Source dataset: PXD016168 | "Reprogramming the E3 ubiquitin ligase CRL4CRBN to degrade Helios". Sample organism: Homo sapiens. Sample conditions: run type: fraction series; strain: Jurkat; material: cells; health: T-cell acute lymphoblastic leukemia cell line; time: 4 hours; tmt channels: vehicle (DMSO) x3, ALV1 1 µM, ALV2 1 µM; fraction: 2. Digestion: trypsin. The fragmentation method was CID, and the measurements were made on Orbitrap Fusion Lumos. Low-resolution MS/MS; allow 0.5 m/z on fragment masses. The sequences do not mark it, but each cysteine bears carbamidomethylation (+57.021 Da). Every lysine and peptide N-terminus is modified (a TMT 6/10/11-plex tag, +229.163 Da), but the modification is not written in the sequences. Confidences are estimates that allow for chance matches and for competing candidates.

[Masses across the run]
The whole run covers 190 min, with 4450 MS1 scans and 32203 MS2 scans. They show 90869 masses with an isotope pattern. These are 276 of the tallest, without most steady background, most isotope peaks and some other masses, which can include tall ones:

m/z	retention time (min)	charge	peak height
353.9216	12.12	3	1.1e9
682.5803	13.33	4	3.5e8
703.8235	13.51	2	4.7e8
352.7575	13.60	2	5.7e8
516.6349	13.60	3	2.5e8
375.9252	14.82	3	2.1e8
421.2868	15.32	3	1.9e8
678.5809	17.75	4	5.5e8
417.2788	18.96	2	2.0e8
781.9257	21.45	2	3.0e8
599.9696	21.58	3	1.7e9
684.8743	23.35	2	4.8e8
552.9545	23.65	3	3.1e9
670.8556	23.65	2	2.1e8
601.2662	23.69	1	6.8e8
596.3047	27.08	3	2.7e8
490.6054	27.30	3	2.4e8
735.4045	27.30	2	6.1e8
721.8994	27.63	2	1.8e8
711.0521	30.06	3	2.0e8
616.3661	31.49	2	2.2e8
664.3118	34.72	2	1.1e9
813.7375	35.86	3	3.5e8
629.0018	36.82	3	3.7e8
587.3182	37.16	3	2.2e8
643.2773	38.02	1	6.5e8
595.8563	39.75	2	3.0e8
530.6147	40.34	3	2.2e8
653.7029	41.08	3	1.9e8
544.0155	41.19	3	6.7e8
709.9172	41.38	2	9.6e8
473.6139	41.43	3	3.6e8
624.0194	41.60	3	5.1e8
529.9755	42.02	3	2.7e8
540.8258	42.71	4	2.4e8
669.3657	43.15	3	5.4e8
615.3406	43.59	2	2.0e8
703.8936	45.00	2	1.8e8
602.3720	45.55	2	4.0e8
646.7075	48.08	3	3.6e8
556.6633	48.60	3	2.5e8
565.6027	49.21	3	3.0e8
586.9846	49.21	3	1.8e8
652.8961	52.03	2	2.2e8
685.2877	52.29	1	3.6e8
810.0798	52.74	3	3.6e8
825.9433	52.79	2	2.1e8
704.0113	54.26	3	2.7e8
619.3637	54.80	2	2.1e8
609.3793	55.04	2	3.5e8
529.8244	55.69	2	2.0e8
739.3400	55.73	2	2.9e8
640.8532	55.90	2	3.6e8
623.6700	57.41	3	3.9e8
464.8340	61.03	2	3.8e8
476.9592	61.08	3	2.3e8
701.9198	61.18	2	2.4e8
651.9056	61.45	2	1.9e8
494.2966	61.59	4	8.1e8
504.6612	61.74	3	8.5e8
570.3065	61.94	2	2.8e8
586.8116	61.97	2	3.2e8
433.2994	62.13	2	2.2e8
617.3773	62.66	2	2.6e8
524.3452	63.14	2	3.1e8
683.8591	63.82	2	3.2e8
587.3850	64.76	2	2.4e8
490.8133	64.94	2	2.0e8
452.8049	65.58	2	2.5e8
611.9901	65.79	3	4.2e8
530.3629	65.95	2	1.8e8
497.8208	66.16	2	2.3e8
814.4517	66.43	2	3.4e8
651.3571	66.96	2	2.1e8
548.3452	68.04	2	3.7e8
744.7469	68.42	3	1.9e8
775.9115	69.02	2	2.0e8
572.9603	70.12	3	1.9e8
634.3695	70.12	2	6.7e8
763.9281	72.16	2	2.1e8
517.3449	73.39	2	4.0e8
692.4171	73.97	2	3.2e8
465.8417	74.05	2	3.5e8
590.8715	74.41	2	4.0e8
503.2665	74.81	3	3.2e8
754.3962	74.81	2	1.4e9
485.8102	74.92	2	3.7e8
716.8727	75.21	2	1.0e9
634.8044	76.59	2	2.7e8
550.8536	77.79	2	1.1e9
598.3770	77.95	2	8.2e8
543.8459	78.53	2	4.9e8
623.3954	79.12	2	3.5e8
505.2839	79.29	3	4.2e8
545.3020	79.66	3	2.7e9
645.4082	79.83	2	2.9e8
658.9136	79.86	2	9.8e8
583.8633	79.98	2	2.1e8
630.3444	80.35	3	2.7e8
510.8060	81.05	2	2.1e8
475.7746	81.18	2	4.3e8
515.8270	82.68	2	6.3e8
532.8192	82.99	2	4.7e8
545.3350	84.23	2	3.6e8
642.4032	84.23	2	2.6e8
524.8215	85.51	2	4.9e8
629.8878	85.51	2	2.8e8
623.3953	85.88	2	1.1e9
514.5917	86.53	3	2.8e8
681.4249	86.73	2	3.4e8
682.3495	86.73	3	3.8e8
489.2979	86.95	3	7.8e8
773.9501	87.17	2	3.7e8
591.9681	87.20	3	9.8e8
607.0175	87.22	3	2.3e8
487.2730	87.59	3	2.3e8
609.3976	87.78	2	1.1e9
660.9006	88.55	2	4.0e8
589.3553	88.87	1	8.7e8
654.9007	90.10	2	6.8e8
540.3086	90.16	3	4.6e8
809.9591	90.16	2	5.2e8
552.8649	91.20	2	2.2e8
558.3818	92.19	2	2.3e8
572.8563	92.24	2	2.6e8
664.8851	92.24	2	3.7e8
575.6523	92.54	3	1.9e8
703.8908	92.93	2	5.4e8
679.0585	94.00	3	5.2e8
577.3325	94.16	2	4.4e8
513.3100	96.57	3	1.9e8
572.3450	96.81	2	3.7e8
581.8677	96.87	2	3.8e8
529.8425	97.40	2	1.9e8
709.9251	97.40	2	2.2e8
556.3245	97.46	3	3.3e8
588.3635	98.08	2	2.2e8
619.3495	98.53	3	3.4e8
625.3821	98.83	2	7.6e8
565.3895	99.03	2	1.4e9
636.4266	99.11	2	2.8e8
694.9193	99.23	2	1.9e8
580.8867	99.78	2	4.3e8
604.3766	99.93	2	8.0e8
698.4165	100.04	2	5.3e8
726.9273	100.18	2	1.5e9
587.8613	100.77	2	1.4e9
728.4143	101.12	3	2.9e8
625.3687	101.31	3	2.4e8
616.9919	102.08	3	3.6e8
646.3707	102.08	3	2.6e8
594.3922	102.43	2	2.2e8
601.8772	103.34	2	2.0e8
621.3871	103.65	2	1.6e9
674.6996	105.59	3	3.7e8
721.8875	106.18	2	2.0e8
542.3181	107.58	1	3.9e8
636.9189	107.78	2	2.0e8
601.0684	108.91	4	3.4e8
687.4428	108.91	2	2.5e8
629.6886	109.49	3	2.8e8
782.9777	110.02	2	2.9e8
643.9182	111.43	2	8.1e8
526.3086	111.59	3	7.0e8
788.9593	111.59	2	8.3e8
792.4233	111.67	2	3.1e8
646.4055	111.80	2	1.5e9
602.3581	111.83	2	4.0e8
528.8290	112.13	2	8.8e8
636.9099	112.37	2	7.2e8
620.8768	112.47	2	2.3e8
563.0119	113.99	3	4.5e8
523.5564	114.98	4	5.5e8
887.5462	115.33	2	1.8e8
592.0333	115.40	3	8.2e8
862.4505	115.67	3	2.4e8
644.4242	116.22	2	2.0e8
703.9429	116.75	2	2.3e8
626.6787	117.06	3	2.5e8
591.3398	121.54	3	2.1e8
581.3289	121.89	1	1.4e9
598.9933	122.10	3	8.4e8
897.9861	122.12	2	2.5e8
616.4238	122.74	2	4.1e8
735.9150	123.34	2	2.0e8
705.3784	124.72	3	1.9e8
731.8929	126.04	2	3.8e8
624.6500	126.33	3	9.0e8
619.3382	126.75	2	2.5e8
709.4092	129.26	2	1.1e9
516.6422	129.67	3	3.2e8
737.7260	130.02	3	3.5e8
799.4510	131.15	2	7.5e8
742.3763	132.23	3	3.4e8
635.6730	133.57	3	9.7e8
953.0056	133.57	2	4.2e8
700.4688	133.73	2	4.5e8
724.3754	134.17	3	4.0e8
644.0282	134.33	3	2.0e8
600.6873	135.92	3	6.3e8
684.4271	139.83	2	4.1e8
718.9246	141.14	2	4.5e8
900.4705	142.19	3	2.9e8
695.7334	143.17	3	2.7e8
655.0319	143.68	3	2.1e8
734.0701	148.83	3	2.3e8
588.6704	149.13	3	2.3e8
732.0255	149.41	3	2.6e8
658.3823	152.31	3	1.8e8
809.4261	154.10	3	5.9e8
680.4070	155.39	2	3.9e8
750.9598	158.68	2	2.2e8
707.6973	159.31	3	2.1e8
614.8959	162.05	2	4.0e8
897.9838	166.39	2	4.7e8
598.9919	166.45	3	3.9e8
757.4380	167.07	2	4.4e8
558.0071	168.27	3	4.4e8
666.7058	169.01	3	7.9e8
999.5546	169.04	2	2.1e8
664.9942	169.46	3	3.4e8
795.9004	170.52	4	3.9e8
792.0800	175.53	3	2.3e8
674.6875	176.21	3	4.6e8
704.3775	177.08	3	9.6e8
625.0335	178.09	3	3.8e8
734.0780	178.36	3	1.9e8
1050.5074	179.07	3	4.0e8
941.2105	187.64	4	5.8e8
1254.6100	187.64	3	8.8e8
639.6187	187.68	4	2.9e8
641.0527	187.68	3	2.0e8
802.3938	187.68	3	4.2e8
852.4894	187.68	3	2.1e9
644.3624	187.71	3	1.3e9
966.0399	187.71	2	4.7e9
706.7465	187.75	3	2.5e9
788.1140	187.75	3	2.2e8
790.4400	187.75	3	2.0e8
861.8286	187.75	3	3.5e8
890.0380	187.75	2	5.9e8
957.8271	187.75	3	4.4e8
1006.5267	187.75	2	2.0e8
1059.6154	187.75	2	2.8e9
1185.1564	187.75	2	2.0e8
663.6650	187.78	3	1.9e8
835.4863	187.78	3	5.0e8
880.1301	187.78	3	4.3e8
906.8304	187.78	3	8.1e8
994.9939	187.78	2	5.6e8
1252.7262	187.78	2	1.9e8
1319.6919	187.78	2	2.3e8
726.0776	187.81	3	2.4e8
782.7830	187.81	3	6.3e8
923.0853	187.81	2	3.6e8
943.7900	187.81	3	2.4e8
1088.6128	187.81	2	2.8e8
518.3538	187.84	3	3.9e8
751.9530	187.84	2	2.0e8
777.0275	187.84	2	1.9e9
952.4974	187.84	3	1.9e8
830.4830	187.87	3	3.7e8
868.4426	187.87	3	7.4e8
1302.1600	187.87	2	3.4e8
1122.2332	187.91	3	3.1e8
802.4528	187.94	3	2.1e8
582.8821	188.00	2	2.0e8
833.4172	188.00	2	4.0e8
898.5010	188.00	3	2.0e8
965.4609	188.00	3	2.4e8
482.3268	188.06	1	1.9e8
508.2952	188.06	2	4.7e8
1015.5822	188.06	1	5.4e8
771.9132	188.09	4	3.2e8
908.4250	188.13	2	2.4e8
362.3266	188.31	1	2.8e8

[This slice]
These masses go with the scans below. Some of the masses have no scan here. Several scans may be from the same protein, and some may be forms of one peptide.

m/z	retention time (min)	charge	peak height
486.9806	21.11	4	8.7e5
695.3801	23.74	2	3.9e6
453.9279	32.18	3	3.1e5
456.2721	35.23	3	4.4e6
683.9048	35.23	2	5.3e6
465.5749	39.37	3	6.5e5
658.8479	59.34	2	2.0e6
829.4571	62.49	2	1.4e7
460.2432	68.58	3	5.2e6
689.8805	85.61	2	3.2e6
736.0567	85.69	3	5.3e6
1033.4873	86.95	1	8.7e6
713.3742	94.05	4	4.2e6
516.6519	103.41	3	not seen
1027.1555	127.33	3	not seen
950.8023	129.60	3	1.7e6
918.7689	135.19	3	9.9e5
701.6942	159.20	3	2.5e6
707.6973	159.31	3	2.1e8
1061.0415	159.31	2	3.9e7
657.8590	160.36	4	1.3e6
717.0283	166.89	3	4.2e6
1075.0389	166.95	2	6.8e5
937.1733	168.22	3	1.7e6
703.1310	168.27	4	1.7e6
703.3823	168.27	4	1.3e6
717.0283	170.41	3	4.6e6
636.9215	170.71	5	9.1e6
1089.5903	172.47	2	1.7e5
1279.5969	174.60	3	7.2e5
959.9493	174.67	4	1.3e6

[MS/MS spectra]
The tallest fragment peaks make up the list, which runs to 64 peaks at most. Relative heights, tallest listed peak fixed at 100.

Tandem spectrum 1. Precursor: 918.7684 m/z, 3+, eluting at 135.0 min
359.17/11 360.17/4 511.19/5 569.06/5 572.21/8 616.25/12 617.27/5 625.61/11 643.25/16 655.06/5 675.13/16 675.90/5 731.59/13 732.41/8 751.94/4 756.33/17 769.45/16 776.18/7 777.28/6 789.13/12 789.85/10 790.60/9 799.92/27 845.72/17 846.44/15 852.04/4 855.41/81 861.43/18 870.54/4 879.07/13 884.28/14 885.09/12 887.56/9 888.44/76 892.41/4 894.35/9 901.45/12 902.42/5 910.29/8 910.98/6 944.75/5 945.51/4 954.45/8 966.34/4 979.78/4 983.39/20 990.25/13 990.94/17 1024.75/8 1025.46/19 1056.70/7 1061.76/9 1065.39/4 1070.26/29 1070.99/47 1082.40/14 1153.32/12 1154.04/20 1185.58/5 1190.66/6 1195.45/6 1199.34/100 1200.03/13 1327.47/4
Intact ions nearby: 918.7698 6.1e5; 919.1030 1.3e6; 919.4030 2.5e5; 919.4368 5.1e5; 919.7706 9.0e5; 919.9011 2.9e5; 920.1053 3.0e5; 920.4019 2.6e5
What it could be:
  SYAPHVDHIVLDLECCPCPSVG [99%]
Annotation:
359.17 y4
360.17 y4 M+1
569.06 b8 2+
616.25 y6
617.27 y6 M+1
625.61 b9 2+
675.13 b10 2+
731.59 b11 2+
776.18 y7
789.13 b12 2+
845.72 b13 2+
884.28 b6
910.29 b14 2+
990.25 b15 2+
1065.39 y9
1070.26 b16 2+

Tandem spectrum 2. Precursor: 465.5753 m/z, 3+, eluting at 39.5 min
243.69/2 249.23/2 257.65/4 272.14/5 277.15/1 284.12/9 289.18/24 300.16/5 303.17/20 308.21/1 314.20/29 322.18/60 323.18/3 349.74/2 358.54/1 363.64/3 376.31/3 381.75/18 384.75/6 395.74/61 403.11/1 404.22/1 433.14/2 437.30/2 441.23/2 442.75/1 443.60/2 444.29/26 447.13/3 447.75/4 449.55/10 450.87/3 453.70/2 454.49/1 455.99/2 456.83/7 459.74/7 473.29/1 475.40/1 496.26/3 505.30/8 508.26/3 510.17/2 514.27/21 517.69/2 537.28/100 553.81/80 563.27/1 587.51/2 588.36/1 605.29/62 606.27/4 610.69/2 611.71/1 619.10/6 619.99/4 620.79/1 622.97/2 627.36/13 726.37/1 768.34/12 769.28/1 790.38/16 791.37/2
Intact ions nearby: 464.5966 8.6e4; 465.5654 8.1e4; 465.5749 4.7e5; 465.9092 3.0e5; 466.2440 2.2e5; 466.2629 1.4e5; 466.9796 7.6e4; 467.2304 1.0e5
What it could be:
  M[Oxidation]HLYPADFR [99%]
Annotation:
257.65 b2 2+
303.17 y5 2+
314.20 b3 2+
322.18 y2
384.75 y6 2+
395.74 b4 2+
441.23 y7 2+
444.29 b5 2+
496.26 b2-H2O
508.26 y4
514.27 b2
537.28 b7 2+
605.29 y5
606.27 y5 M+1
627.36 b3
768.34 y6
769.28 y6 M+1
790.38 b4
791.37 b4 M+1

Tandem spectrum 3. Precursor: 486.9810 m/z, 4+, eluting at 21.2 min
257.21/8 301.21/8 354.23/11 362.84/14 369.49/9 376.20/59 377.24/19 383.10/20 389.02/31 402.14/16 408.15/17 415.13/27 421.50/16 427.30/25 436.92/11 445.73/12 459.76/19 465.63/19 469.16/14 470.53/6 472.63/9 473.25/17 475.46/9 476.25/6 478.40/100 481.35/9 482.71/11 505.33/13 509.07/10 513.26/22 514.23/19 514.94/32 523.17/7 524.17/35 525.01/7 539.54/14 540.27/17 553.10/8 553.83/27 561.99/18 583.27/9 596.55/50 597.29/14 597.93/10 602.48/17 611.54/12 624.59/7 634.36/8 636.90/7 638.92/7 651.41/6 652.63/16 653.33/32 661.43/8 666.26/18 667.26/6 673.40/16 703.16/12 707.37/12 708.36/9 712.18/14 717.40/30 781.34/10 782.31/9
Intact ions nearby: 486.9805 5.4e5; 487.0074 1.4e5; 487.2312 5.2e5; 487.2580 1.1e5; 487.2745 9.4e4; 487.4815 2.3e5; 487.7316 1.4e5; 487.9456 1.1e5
What it could be:
  FCEDHCILQHSNR [99%]
Annotation:
257.21 y4 2+
376.20 y3
389.02 y9 3+
459.76 b5 2+
470.53 y11 3+
482.71 parent-H2O 4+
513.26 y4
524.17 b10 3+
553.10 b11 3+
596.55 b7 2+
666.26 b3
667.26 b3 M+1
781.34 b4

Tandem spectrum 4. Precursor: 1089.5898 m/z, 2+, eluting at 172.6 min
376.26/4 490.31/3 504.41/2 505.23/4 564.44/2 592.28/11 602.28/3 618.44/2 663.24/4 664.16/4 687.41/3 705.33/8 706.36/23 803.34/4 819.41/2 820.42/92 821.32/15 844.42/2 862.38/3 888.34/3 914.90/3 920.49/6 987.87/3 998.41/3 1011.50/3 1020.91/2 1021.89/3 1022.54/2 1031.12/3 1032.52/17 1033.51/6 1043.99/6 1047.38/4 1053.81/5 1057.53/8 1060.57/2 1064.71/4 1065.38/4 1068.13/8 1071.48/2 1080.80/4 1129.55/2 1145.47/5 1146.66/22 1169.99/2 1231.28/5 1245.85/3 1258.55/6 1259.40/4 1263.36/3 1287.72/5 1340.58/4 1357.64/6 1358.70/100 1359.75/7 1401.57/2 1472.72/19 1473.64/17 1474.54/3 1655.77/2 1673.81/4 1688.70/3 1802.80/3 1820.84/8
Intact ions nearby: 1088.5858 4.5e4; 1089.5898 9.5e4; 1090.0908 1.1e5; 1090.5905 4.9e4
What it could be:
  QFSIDPDLLVDSENK [99%]
Annotation:
376.26 y1
490.31 y2
505.23 b2
592.28 b3
602.28 y3-NH3
687.41 b4-H2O
705.33 b4
706.36 y4
820.42 b5
821.32 y5
920.49 y6
1032.52 b7
1129.55 y8-NH3
1145.47 b8
1146.66 y8
1258.55 b9
1259.40 b9 M+1
1357.64 b10
1358.70 y10
1359.75 y10 M+1
1472.72 b11
1655.77 y13-H2O
1673.81 y13
1688.70 b13
1802.80 b14
1820.84 y14

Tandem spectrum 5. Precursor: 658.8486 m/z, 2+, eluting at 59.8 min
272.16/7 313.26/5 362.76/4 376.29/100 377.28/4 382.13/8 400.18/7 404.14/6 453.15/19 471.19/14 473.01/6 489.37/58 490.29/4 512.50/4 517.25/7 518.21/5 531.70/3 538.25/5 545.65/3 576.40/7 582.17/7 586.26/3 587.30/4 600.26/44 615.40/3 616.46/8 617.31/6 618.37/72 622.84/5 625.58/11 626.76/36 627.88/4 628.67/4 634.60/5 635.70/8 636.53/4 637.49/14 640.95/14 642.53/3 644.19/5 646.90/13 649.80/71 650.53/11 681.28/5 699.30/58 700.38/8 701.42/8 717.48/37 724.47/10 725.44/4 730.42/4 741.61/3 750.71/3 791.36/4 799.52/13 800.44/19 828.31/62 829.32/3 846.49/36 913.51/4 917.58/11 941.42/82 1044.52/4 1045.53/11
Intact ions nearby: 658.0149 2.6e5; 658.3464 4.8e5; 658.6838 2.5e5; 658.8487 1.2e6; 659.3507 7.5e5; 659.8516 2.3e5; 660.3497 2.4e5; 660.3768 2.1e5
What it could be: none found

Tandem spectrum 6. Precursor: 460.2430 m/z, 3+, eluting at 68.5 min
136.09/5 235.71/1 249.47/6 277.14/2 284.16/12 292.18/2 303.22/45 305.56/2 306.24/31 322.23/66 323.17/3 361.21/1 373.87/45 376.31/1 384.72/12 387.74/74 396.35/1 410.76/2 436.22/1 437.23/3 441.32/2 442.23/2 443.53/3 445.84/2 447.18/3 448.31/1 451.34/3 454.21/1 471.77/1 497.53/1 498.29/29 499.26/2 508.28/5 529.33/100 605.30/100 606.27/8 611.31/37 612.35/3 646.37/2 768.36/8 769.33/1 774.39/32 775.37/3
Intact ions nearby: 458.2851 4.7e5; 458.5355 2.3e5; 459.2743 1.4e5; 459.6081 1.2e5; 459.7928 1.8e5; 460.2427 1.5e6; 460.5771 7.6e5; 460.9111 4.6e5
Against scan 2, the neutral mass is about 16.00 Da lighter. Recurring here: that scan's y2, y4, y5, y5 2+, y6 and y6 2+. Shifted by that mass, divided by the ion's charge: that scan's b2 to 498.29, b3 to 611.31, b3 2+ to 306.24, b4 to 774.39, b4 2+ to 387.74.
What it could be:
  MHLYPADFR [99%]
Annotation:
136.09 immonium Y
303.22 y5 2+
306.24 b3 2+
322.23 y2
384.72 y6 2+
387.74 b4 2+
437.23 y3
498.29 b2
499.26 b2 M+1
508.28 y4
529.33 b7 2+
605.30 y5
606.27 y5 M+1
611.31 b3
612.35 b3 M+1
768.36 y6
769.33 y6 M+1
774.39 b4
775.37 b4 M+1

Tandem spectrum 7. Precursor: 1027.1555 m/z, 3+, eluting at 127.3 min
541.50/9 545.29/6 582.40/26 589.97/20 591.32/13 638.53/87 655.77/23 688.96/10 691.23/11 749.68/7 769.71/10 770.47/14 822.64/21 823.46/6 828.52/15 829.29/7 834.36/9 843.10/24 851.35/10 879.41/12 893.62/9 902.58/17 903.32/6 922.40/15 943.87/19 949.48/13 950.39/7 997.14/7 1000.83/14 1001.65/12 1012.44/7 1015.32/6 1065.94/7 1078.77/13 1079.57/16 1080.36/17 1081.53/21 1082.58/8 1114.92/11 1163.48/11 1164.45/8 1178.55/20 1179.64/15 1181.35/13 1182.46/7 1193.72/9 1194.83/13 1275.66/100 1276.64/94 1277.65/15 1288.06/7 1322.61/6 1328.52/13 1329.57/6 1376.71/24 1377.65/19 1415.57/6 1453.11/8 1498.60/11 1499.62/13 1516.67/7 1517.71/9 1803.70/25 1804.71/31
What it could be:
  DTVCEDMTFSTWTPPPGVHSQTLSR via the M+1 peak [99%]
Annotation:
541.50 y10 2+
545.29 b3
589.97 y11 2+
591.32 b8 2+
638.53 y12 2+
688.96 y13 2+
691.23 y6
828.52 y7
834.36 b5
902.58 b13 2+
949.48 b6 or y17 2+
1065.94 y19 2+
1080.36 b7
1081.53 y10
1082.58 y10 M+1
1163.48 b8-H2O
1164.45 b8-H2O M+1
1178.55 y11
1179.64 y11 M+1
1181.35 b8
1182.46 b8 M+1
1194.83 b19 2+
1275.66 y12
1276.64 y12 M+1
1328.52 b9
1329.57 b9 M+1
1376.71 y13
1377.65 y13 M+1
1415.57 b10
1453.11 b24 2+
1498.60 b11-H2O
1516.67 b11
1803.70 b13
1804.71 b13 M+1

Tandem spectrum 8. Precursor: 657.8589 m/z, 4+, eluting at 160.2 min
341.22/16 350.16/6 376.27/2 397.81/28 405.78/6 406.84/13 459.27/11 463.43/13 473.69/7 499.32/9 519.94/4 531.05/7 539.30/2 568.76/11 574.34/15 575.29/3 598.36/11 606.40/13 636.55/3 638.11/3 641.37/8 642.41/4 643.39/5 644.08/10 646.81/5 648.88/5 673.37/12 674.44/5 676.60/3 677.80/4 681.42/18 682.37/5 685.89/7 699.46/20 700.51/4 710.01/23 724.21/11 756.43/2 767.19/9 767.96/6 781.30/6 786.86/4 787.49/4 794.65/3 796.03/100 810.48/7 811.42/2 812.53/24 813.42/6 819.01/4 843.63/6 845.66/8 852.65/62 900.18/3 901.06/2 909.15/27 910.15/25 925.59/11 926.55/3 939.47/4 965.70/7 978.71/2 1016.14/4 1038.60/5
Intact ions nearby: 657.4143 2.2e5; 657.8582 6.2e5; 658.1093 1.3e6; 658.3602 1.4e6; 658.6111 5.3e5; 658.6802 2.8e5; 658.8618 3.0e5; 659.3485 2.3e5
What it could be:
  TPAVTLLLGDHGWVEHVDNGIR [99%]
Annotation:
406.84 b6 2+
459.27 y4
463.43 b7 2+
499.32 b3
568.76 y15 3+
574.34 y5
575.29 y5 M+1
598.36 b4
641.37 y11 2+
644.08 y17 3+
673.37 y6
681.42 b5-H2O
682.37 b5-H2O M+1
699.46 b5
700.51 b5 M+1
710.01 y12 2+
724.21 b18 3+
767.19 y13 2+ or y21 3+
796.03 y14 2+ or b13 2+
810.48 y7
811.42 y7 M+1
812.53 b6
813.42 b6 M+1
845.66 b14 2+
852.65 y15 2+
909.15 y16 2+
925.59 b7
926.55 b7 M+1
939.47 y8
965.70 y17 2+
978.71 b16 2+
1016.14 y18 2+

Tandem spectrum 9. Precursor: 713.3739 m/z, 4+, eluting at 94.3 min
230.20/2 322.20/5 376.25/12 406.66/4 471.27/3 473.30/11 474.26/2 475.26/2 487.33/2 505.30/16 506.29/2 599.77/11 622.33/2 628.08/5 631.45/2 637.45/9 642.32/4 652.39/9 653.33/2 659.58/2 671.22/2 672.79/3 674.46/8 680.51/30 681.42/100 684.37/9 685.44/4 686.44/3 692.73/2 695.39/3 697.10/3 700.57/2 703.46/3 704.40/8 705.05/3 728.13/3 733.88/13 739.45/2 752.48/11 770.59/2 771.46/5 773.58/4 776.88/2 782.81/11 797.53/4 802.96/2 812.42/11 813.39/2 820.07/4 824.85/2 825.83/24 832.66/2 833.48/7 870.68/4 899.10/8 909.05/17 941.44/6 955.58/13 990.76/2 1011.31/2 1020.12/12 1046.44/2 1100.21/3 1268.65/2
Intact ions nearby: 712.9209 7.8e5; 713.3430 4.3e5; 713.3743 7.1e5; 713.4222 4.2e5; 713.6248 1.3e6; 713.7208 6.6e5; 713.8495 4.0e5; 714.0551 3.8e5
What it could be:
  KHDIMIQEN[Deamidated]GNGLECFEK [50%]
  KHDIMIQENGN[Deamidated]GLECFEK [35%]
  KHDIMIQ[Deamidated]ENGNGLECFEK [10%]
Annotation (best match):
376.25 y1
406.66 y4 2+
471.27 y5 2+
505.30 y2
506.29 y2 M+1
599.77 b12 3+
637.45 b13 3+
642.32 y9 2+
652.39 y3
653.33 y3 M+1
680.51 b14 3+
733.88 b15 3+
782.81 b16 3+
812.42 y4
825.83 b17 3+
870.68 b11 2+
899.10 b12 2+
941.44 y5
955.58 b13 2+
1020.12 b14 2+
1100.21 b15 2+

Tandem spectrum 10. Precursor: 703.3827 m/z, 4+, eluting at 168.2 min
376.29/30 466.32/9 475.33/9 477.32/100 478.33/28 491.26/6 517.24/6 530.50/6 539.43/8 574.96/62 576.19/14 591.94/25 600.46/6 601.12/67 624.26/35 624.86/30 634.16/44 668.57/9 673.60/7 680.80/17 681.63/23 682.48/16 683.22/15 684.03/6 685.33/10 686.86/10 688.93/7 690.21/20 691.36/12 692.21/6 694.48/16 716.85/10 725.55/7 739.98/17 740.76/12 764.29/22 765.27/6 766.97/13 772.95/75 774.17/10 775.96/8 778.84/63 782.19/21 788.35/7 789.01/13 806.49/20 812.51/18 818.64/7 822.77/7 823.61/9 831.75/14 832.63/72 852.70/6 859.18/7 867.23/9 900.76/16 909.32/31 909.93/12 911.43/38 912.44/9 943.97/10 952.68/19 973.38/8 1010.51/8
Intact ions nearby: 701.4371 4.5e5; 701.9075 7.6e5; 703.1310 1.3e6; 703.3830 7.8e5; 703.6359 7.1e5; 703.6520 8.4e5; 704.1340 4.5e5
What it could be:
  TSAVEMTQAVLNTQLSSENVTK via the M+1 peak [90%]
Annotation:
376.29 y1
477.32 y2
478.33 y2 M+1
574.96 b9 2+
668.57 y10 2+
680.80 b11 2+
725.55 y11 2+
782.19 y12 2+
788.35 b13 2+
831.75 y13 2+
852.70 b14 2+
867.23 y14 2+
909.32 b15 2+
952.68 b16 2+

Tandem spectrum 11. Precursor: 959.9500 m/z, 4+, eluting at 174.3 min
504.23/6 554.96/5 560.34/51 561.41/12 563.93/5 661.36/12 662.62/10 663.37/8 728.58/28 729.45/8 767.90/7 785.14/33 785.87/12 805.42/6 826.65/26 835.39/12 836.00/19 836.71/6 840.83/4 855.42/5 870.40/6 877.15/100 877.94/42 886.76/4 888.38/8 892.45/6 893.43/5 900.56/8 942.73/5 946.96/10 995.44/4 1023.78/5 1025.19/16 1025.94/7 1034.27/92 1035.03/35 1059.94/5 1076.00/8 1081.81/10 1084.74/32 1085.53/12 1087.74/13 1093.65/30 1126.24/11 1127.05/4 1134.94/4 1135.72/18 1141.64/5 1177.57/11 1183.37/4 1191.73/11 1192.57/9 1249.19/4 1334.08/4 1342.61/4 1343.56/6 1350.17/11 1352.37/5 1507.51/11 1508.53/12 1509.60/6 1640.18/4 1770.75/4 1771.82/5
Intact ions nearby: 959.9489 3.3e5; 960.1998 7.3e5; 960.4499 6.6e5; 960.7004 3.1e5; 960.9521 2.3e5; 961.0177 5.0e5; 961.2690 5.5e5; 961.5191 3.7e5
What it could be:
  CNPGFSSFSEIITTPTETCDDINECATPSK [90%]
Annotation:
504.23 b2
560.34 y3
561.41 y3 M+1
661.36 y4
728.58 b11 2+
785.14 b12 2+
805.42 b5
835.39 b13 2+
870.40 y13 2+
1025.19 y16-H2O 2+
1034.27 y16 2+
1084.74 y17 2+
1126.24 y18-H2O 2+ or b8
1134.94 y18 2+
1191.73 y19 2+
1342.61 b10
1770.75 b14
1771.82 b14 M+1

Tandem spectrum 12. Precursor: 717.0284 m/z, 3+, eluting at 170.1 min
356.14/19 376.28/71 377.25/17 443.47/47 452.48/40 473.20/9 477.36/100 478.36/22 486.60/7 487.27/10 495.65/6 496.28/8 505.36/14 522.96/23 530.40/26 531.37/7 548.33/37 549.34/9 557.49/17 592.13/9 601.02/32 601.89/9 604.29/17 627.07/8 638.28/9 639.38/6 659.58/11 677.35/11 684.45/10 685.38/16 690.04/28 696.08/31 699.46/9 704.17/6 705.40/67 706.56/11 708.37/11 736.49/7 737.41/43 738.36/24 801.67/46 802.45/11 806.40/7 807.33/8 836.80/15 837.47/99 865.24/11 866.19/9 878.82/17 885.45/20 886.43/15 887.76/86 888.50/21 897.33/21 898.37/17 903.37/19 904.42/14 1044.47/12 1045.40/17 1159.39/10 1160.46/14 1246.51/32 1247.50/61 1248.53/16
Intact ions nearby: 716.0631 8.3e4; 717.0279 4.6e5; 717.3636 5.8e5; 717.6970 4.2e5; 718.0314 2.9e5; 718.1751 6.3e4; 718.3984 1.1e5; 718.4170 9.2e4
What it could be:
  GFGFVCFS[Formyl]SPEEATK [80%]
  GFGFVCFSS[Formyl]PEEATK [10%]
Annotation (best match):
376.28 y1
377.25 y1 M+1
452.48 y6 2+
473.20 b3-H2O
477.36 y2
478.36 y2 M+1
486.60 y7-H2O 2+
495.65 y7 2+
522.96 b7 2+
548.33 y3
549.34 y3 M+1
627.07 y9 2+
638.28 b4
677.35 y4
737.41 b5
738.36 b5 M+1
801.67 b12 2+
806.40 y5
836.80 b13 2+
885.45 y6-H2O
887.76 b14 2+
897.33 b6
903.37 y6
904.42 y6 M+1
1044.47 b7
1159.39 b8
1246.51 b9

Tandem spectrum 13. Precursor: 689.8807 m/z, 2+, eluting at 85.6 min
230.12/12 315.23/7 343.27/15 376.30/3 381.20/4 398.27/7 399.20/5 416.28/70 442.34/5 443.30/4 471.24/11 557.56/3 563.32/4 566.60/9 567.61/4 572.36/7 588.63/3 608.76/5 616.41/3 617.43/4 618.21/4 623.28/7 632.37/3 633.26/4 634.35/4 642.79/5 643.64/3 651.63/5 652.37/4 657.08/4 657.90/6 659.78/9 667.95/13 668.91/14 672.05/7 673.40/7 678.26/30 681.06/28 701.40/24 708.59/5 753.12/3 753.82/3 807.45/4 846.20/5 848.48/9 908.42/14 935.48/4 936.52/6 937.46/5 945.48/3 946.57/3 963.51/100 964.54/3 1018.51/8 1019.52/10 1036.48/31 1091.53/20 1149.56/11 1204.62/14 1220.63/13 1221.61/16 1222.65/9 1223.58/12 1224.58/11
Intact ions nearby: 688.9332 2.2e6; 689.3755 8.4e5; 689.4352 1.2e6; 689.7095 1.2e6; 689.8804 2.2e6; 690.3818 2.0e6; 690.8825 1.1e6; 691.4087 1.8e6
What it could be:
  IQTEFDQLR [99%]
Annotation:
315.23 a1
343.27 b1
398.27 y3-H2O
416.28 y3
471.24 b2
572.36 b3
673.40 a4
678.26 y5
681.06 parent-H2O 2+
701.40 b4
807.45 y6
848.48 b5
908.42 y7
935.48 a6
945.48 b6-H2O
946.57 b6-NH3
963.51 b6
964.54 b6 M+1
1018.51 y8-H2O
1019.52 y8-NH3
1036.48 y8
1091.53 b7
1204.62 b8

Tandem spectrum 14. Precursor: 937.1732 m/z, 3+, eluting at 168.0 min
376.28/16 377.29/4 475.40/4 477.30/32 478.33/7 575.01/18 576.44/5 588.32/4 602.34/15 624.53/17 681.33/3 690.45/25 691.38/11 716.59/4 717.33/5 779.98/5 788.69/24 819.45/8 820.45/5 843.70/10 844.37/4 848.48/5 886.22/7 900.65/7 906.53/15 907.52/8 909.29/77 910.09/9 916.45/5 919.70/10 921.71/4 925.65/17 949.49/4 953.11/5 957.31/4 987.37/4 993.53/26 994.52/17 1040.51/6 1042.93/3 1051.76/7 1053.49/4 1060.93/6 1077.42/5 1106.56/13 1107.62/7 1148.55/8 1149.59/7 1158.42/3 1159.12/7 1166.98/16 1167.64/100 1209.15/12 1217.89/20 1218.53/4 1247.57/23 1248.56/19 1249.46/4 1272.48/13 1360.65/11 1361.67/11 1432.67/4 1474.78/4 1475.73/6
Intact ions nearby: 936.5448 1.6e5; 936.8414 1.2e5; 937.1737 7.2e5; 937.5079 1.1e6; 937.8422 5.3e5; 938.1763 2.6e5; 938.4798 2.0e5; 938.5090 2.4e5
What it could be:
  TSAVEMTQAVLNTQLSSENVTK [99%]
Annotation:
376.28 y1
377.29 y1 M+1
477.30 y2
478.33 y2 M+1
575.01 b9 2+
576.44 y3
588.32 b4
624.53 b10 2+
690.45 y4
691.38 y4 M+1
717.33 b5
788.69 b13 2+
819.45 y5
843.70 b14-H2O 2+
848.48 b6
906.53 y6
907.52 y6 M+1
909.29 b15 2+
949.49 b7
993.53 y7
994.52 y7 M+1
1077.42 b8
1106.56 y8
1107.62 y8 M+1
1148.55 b9
1149.59 b9 M+1
1166.98 b20 2+
1217.89 b21 2+
1247.57 b10
1248.56 b10 M+1
1360.65 b11
1361.67 b11 M+1
1474.78 b12

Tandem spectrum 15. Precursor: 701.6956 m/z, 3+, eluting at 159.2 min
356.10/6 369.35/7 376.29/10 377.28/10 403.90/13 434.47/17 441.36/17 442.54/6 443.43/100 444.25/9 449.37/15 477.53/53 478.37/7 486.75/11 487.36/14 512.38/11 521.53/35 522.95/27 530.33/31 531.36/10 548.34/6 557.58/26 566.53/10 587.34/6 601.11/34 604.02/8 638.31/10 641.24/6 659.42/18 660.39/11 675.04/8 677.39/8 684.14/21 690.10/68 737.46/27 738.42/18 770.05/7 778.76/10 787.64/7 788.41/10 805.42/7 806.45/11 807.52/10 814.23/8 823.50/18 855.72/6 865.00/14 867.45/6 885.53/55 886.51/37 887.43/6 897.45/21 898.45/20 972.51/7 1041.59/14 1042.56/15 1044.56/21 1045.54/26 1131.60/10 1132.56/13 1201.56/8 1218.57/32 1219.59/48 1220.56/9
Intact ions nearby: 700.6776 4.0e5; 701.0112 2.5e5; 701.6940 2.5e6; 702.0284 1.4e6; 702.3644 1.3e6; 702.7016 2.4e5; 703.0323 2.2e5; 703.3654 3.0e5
What it could be: no confident match

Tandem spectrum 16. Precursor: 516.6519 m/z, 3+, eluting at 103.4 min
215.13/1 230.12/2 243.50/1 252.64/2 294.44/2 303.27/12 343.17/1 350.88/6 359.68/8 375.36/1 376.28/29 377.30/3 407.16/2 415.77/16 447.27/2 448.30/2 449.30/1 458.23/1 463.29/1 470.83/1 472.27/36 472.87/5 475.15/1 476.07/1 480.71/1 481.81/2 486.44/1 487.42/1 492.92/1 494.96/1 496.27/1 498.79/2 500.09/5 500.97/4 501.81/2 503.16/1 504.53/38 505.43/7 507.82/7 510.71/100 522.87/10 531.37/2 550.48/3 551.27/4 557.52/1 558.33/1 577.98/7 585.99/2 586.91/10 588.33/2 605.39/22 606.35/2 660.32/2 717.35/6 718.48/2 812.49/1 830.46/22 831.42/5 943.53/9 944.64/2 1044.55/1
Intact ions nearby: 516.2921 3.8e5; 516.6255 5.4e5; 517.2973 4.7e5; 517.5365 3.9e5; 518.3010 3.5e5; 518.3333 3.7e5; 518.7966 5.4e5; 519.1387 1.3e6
What it could be:
  SITEGLLTQK [99%]
Annotation:
252.64 y2 2+
303.27 y3 2+
376.28 y1
377.30 y1 M+1
415.77 b6 2+
472.27 b7 2+
504.53 y2
505.43 y2 M+1
510.71 parent-H2O 3+
522.87 b8 2+
577.98 b9-H2O 2+
586.91 b9 2+
605.39 y3
606.35 y3 M+1
717.35 b5
830.46 b6
943.53 b7
944.64 b7 M+1

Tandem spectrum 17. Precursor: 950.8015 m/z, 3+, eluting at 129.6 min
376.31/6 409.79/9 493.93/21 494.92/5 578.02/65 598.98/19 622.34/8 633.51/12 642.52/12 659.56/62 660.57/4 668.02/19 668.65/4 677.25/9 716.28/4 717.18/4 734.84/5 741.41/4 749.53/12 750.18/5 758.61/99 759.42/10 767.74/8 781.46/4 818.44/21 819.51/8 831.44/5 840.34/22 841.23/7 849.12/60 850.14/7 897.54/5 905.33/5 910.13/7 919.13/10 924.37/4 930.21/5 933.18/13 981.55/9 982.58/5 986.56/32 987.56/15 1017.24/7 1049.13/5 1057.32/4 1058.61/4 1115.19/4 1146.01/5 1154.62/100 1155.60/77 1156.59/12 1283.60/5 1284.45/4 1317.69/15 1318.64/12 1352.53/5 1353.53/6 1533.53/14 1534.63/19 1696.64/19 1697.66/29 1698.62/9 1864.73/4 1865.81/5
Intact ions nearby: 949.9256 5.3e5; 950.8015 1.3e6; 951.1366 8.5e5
What it could be:
  STFSEEANTSSYYPAPAPVMDK [99%]
Annotation:
376.31 y1
409.79 y5 2+
493.93 y7 2+
578.02 y9 2+
598.98 b9 2+
622.34 y3
642.52 b10 2+
659.56 y10 2+
677.25 b11-H2O 2+ or b11-NH3 2+
758.61 b12-H2O 2+
781.46 b5
818.44 y5
819.51 y5 M+1
840.34 b13-H2O 2+ or b13-NH3 2+
849.12 b13 2+
897.54 b14 2+
933.18 b15 2+
981.55 b7 or b16 2+
986.56 y7
987.56 y7 M+1
1017.24 b17 2+
1115.19 b19 2+
1154.62 y9
1155.60 y9 M+1
1283.60 b10
1284.45 b10 M+1
1317.69 y10
1318.64 y10 M+1
1352.53 b11-H2O
1353.53 b11-NH3
1533.53 b12
1696.64 b13
1864.73 b15
1865.81 b15 M+1

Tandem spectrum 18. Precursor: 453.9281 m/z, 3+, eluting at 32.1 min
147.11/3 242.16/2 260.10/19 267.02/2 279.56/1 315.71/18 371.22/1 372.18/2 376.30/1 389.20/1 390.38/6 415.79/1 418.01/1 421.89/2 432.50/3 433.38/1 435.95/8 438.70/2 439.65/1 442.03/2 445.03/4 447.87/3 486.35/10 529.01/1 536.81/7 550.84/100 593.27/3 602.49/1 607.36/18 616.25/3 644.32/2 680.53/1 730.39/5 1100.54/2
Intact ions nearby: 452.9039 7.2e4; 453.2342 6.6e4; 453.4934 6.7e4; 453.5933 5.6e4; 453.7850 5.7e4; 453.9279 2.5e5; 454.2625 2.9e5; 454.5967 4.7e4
What it could be:
  LEEEIQTLR [90%]
Annotation:
315.71 y5 2+
435.95 y7-H2O 2+
445.03 y7 2+
486.35 b6 2+
536.81 b7 2+
593.27 b8 2+
730.39 b4

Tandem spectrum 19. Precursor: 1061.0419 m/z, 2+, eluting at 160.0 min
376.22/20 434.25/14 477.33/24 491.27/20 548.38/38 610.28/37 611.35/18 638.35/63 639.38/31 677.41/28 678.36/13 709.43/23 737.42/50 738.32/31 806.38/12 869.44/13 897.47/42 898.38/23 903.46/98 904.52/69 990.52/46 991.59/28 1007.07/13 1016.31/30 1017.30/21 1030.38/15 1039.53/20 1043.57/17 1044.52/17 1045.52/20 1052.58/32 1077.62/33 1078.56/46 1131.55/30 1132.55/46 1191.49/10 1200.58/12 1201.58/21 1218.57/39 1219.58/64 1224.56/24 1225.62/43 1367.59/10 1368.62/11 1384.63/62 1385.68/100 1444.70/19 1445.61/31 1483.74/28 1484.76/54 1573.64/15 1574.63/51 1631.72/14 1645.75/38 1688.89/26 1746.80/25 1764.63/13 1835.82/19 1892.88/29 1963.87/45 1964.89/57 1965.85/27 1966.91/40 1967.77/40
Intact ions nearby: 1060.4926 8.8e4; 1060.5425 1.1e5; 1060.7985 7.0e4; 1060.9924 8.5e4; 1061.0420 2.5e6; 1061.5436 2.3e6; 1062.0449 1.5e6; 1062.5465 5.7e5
What it could be:
  GFGFVCFSSPEEATK [99%]
Annotation:
376.22 y1
434.25 b2
477.33 y2
491.27 b3
548.38 y3
638.35 b4
639.38 b4 M+1
677.41 y4
678.36 y4 M+1
709.43 a5
737.42 b5
738.32 b5 M+1
806.38 y5
869.44 a6
897.47 b6
898.38 b6 M+1
903.46 y6
904.52 y6 M+1
990.52 y7
991.59 y7 M+1
1044.52 b7
1077.62 y8
1131.55 b8
1200.58 b9-H2O
1218.57 b9
1224.56 y9
1367.59 y10-NH3
1368.62 y10-NH3 M+1
1384.63 y10
1444.70 b11
1483.74 y11
1573.64 b12

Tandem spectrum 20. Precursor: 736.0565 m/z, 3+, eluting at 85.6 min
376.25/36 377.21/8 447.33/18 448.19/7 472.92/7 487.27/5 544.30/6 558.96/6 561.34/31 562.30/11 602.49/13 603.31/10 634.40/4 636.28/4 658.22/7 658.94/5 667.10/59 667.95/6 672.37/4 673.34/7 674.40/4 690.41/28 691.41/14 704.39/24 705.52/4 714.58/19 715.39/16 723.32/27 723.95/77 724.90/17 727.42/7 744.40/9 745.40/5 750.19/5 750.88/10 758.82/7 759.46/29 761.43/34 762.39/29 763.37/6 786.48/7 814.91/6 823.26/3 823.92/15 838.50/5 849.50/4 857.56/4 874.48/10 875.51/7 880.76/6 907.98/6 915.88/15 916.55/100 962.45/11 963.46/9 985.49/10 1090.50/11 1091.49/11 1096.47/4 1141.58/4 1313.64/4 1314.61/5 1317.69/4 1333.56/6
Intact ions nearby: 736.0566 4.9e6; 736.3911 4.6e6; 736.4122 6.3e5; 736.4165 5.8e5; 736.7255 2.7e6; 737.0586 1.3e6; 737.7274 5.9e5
What it could be:
  EGSVCSLQNQLAENAK [99%]
Annotation:
376.25 y1
377.21 y1 M+1
447.33 y2
448.19 y2 M+1
544.30 y3-NH3
558.96 y8 2+
561.34 y3
562.30 y3 M+1
667.10 b10 2+
672.37 y4-H2O
673.34 y4-NH3
674.40 y4-NH3 M+1
690.41 y4
691.41 y4 M+1
714.58 b11-H2O 2+ or y11-NH3 2+
723.32 b11 2+ or y11 2+
744.40 y5-NH3 or b5-H2O
758.82 b12 2+
761.43 y5
849.50 b6
857.56 y6-NH3
874.48 y6
875.51 y6 M+1
962.45 b7
985.49 y7-NH3
1090.50 b8
1314.61 b10-H2O

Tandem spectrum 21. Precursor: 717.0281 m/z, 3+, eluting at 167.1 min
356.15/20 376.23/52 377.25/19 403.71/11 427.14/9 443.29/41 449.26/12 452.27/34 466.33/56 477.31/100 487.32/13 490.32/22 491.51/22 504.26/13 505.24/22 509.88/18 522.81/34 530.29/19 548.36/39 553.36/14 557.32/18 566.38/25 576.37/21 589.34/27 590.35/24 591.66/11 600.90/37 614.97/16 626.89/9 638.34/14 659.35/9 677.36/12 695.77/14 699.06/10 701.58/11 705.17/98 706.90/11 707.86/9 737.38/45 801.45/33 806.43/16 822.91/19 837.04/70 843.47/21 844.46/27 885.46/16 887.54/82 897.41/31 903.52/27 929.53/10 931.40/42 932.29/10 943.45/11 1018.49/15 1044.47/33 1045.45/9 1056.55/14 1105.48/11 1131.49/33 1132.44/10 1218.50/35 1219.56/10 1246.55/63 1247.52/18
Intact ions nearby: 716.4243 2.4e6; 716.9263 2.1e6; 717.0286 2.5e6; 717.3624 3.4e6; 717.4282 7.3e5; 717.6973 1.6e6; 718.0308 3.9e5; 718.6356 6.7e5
Relative to scan 19, this peptide measures about 27.99 Da heavier. Shared peaks include that scan's b7, b8, y1, y2, y3, y4, y5 and y6. Moved by the same mass: scan 19's b9 to 1246.55, y7 to 1018.49, y8 to 1105.48.
What it could be:
  GFGFVCFSS[Formyl]PEEATK [90%]
Annotation:
376.23 y1
403.71 y5 2+
452.27 y6 2+
477.31 y2
509.88 y7 2+
522.81 b7 2+
530.29 y3-H2O
548.36 y3
553.36 y8 2+
557.32 b8-H2O 2+
566.38 b8 2+
614.97 b9-H2O 2+
626.89 y9 2+
638.34 b4
659.35 y4-H2O
677.36 y4
706.90 y10 2+
737.38 b5
801.45 b12 2+
806.43 y5
837.04 b13 2+
885.46 y6-H2O
887.54 b14 2+
897.41 b6
903.52 y6
1018.49 y7
1044.47 b7
1045.45 b7 M+1
1105.48 y8
1131.49 b8
1132.44 b8 M+1
1246.55 b9
1247.52 b9 M+1

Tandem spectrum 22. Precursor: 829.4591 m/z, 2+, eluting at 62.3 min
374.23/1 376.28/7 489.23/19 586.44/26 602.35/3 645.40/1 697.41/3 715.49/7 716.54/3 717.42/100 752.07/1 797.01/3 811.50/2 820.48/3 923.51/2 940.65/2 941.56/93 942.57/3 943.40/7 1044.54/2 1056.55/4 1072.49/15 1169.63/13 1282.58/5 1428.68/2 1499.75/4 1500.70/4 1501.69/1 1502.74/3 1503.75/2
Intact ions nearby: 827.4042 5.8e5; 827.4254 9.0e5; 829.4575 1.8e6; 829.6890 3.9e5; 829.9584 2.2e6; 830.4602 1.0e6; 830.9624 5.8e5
What it could be:
  GSDLDPEEPIK [99%]
Annotation:
374.23 b2
376.28 y1
489.23 b3
586.44 y3
602.35 b4
697.41 y4-H2O
715.49 y4
716.54 y4 M+1
717.42 b5
820.48 parent-H2O 2+
923.51 y6-H2O
941.56 y6
942.57 y6 M+1
943.40 b7
1056.55 y7
1072.49 b8
1169.63 y8
1282.58 b10

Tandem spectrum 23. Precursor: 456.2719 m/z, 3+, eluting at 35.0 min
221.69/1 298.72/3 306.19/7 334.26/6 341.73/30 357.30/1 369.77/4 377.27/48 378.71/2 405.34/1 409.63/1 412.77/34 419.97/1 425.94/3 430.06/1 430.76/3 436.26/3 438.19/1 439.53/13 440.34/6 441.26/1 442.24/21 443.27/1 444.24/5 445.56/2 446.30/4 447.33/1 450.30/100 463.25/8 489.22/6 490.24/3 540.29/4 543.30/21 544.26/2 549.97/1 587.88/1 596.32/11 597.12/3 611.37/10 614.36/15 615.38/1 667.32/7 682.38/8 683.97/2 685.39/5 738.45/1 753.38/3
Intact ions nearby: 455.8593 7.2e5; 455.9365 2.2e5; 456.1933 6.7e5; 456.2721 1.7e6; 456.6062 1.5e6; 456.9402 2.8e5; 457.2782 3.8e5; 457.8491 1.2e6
What it could be:
  PAAAAAAATPAVR [99%]
Annotation:
298.72 y6-H2O 2+
334.26 y7-H2O 2+
341.73 b6 2+
369.77 y8-H2O 2+
377.27 b7 2+
412.77 b8 2+
442.24 y4
443.27 y4 M+1
463.25 b9 2+
540.29 b4
543.30 y5
544.26 y5 M+1
596.32 y6-H2O
611.37 b5
614.36 y6
615.38 y6 M+1
667.32 y7-H2O
682.38 b6
685.39 y7
753.38 b7

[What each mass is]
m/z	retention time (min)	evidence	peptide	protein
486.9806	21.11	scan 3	FCEDHCILQHSNR	ABITRAM
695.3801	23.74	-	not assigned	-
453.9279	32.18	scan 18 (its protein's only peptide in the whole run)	LEEEIQTLR	MIPOL1 (rests on one peptide)
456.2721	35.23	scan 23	PAAAAAAATPAVR	PABPC1
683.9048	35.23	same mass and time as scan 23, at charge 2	PAAAAAAATPAVR	PABPC1
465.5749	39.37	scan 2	M[Oxidation]HLYPADFR	ZNF511
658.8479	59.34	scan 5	not assigned	-
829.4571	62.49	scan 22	GSDLDPEEPIK	SKA1
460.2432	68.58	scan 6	MHLYPADFR	ZNF511
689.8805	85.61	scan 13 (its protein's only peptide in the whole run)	IQTEFDQLR	TRIM34 (rests on one peptide)
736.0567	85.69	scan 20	EGSVCSLQNQLAENAK	RESF1
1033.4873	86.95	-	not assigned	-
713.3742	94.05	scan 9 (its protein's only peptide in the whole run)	KHDIMIQEN[Deamidated]GNGLECFEK (site uncertain)	PPAT (rests on one peptide)
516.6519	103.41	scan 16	SITEGLLTQK	ABITRAM
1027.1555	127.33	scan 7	DTVCEDMTFSTWTPPPGVHSQTLSR via the M+1 peak	ADGRE5 (or a close relative)
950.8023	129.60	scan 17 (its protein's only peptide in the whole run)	STFSEEANTSSYYPAPAPVMDK	BEND5 (rests on one peptide)
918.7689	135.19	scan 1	SYAPHVDHIVLDLECCPCPSVG	TRMT12
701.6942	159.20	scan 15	not assigned	-
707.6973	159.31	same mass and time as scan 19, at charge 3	GFGFVCFSSPEEATK	PABPC1 (or a close relative)
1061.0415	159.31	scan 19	GFGFVCFSSPEEATK	PABPC1 (or a close relative)
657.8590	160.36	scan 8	TPAVTLLLGDHGWVEHVDNGIR	TRMT12
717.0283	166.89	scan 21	GFGFVCFSS[Formyl]PEEATK	PABPC1 (or a close relative)
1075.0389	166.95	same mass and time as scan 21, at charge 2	GFGFVCFSS[Formyl]PEEATK	PABPC1 (or a close relative)
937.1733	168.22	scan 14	TSAVEMTQAVLNTQLSSENVTK	RESF1
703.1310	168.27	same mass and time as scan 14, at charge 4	TSAVEMTQAVLNTQLSSENVTK	RESF1
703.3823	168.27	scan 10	TSAVEMTQAVLNTQLSSENVTK via the M+1 peak	RESF1
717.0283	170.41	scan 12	GFGFVCFS[Formyl]SPEEATK (site uncertain)	PABPC1 (or a close relative)
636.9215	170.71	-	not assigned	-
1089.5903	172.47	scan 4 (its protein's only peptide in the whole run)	QFSIDPDLLVDSENK	HSF2 (rests on one peptide)
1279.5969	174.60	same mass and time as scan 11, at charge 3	CNPGFSSFSEIITTPTETCDDINECATPSK	ADGRE5
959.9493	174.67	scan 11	CNPGFSSFSEIITTPTETCDDINECATPSK	ADGRE5

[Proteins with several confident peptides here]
- Scans 1 and 8: 2 peptides of tRNA wybutosine-synthesizing protein 2 homolog (TRMT12, Q53H54). These scans cover residues 186-207 and 427-448 of its 448 residues.
- Scans 3 and 16: 2 peptides of Protein Abitram (ABITRAM, Q9NX38). These scans cover residues 32-44 and 155-164 of its 181 residues.
- Scans 7 and 11: 2 peptides of Adhesion G protein-coupled receptor E5 (ADGRE5, P48960). These scans cover residues 44-73 and 253-277 of its 835 residues. 1 of the peptides could also come from a close relative.
- Scans 10, 14 and 20: 2 peptides of Retroelement silencing factor 1 (RESF1, Q9HCM1). These scans cover residues 529-550 and 794-809 of its 1747 residues.
- Scans 12, 19, 21 and 23: 2 peptides of Polyadenylate-binding protein 1 (PABPC1, P11940). These scans cover residues 334-348 and 494-506 of its 636 residues. 1 of the peptides could also come from a close relative.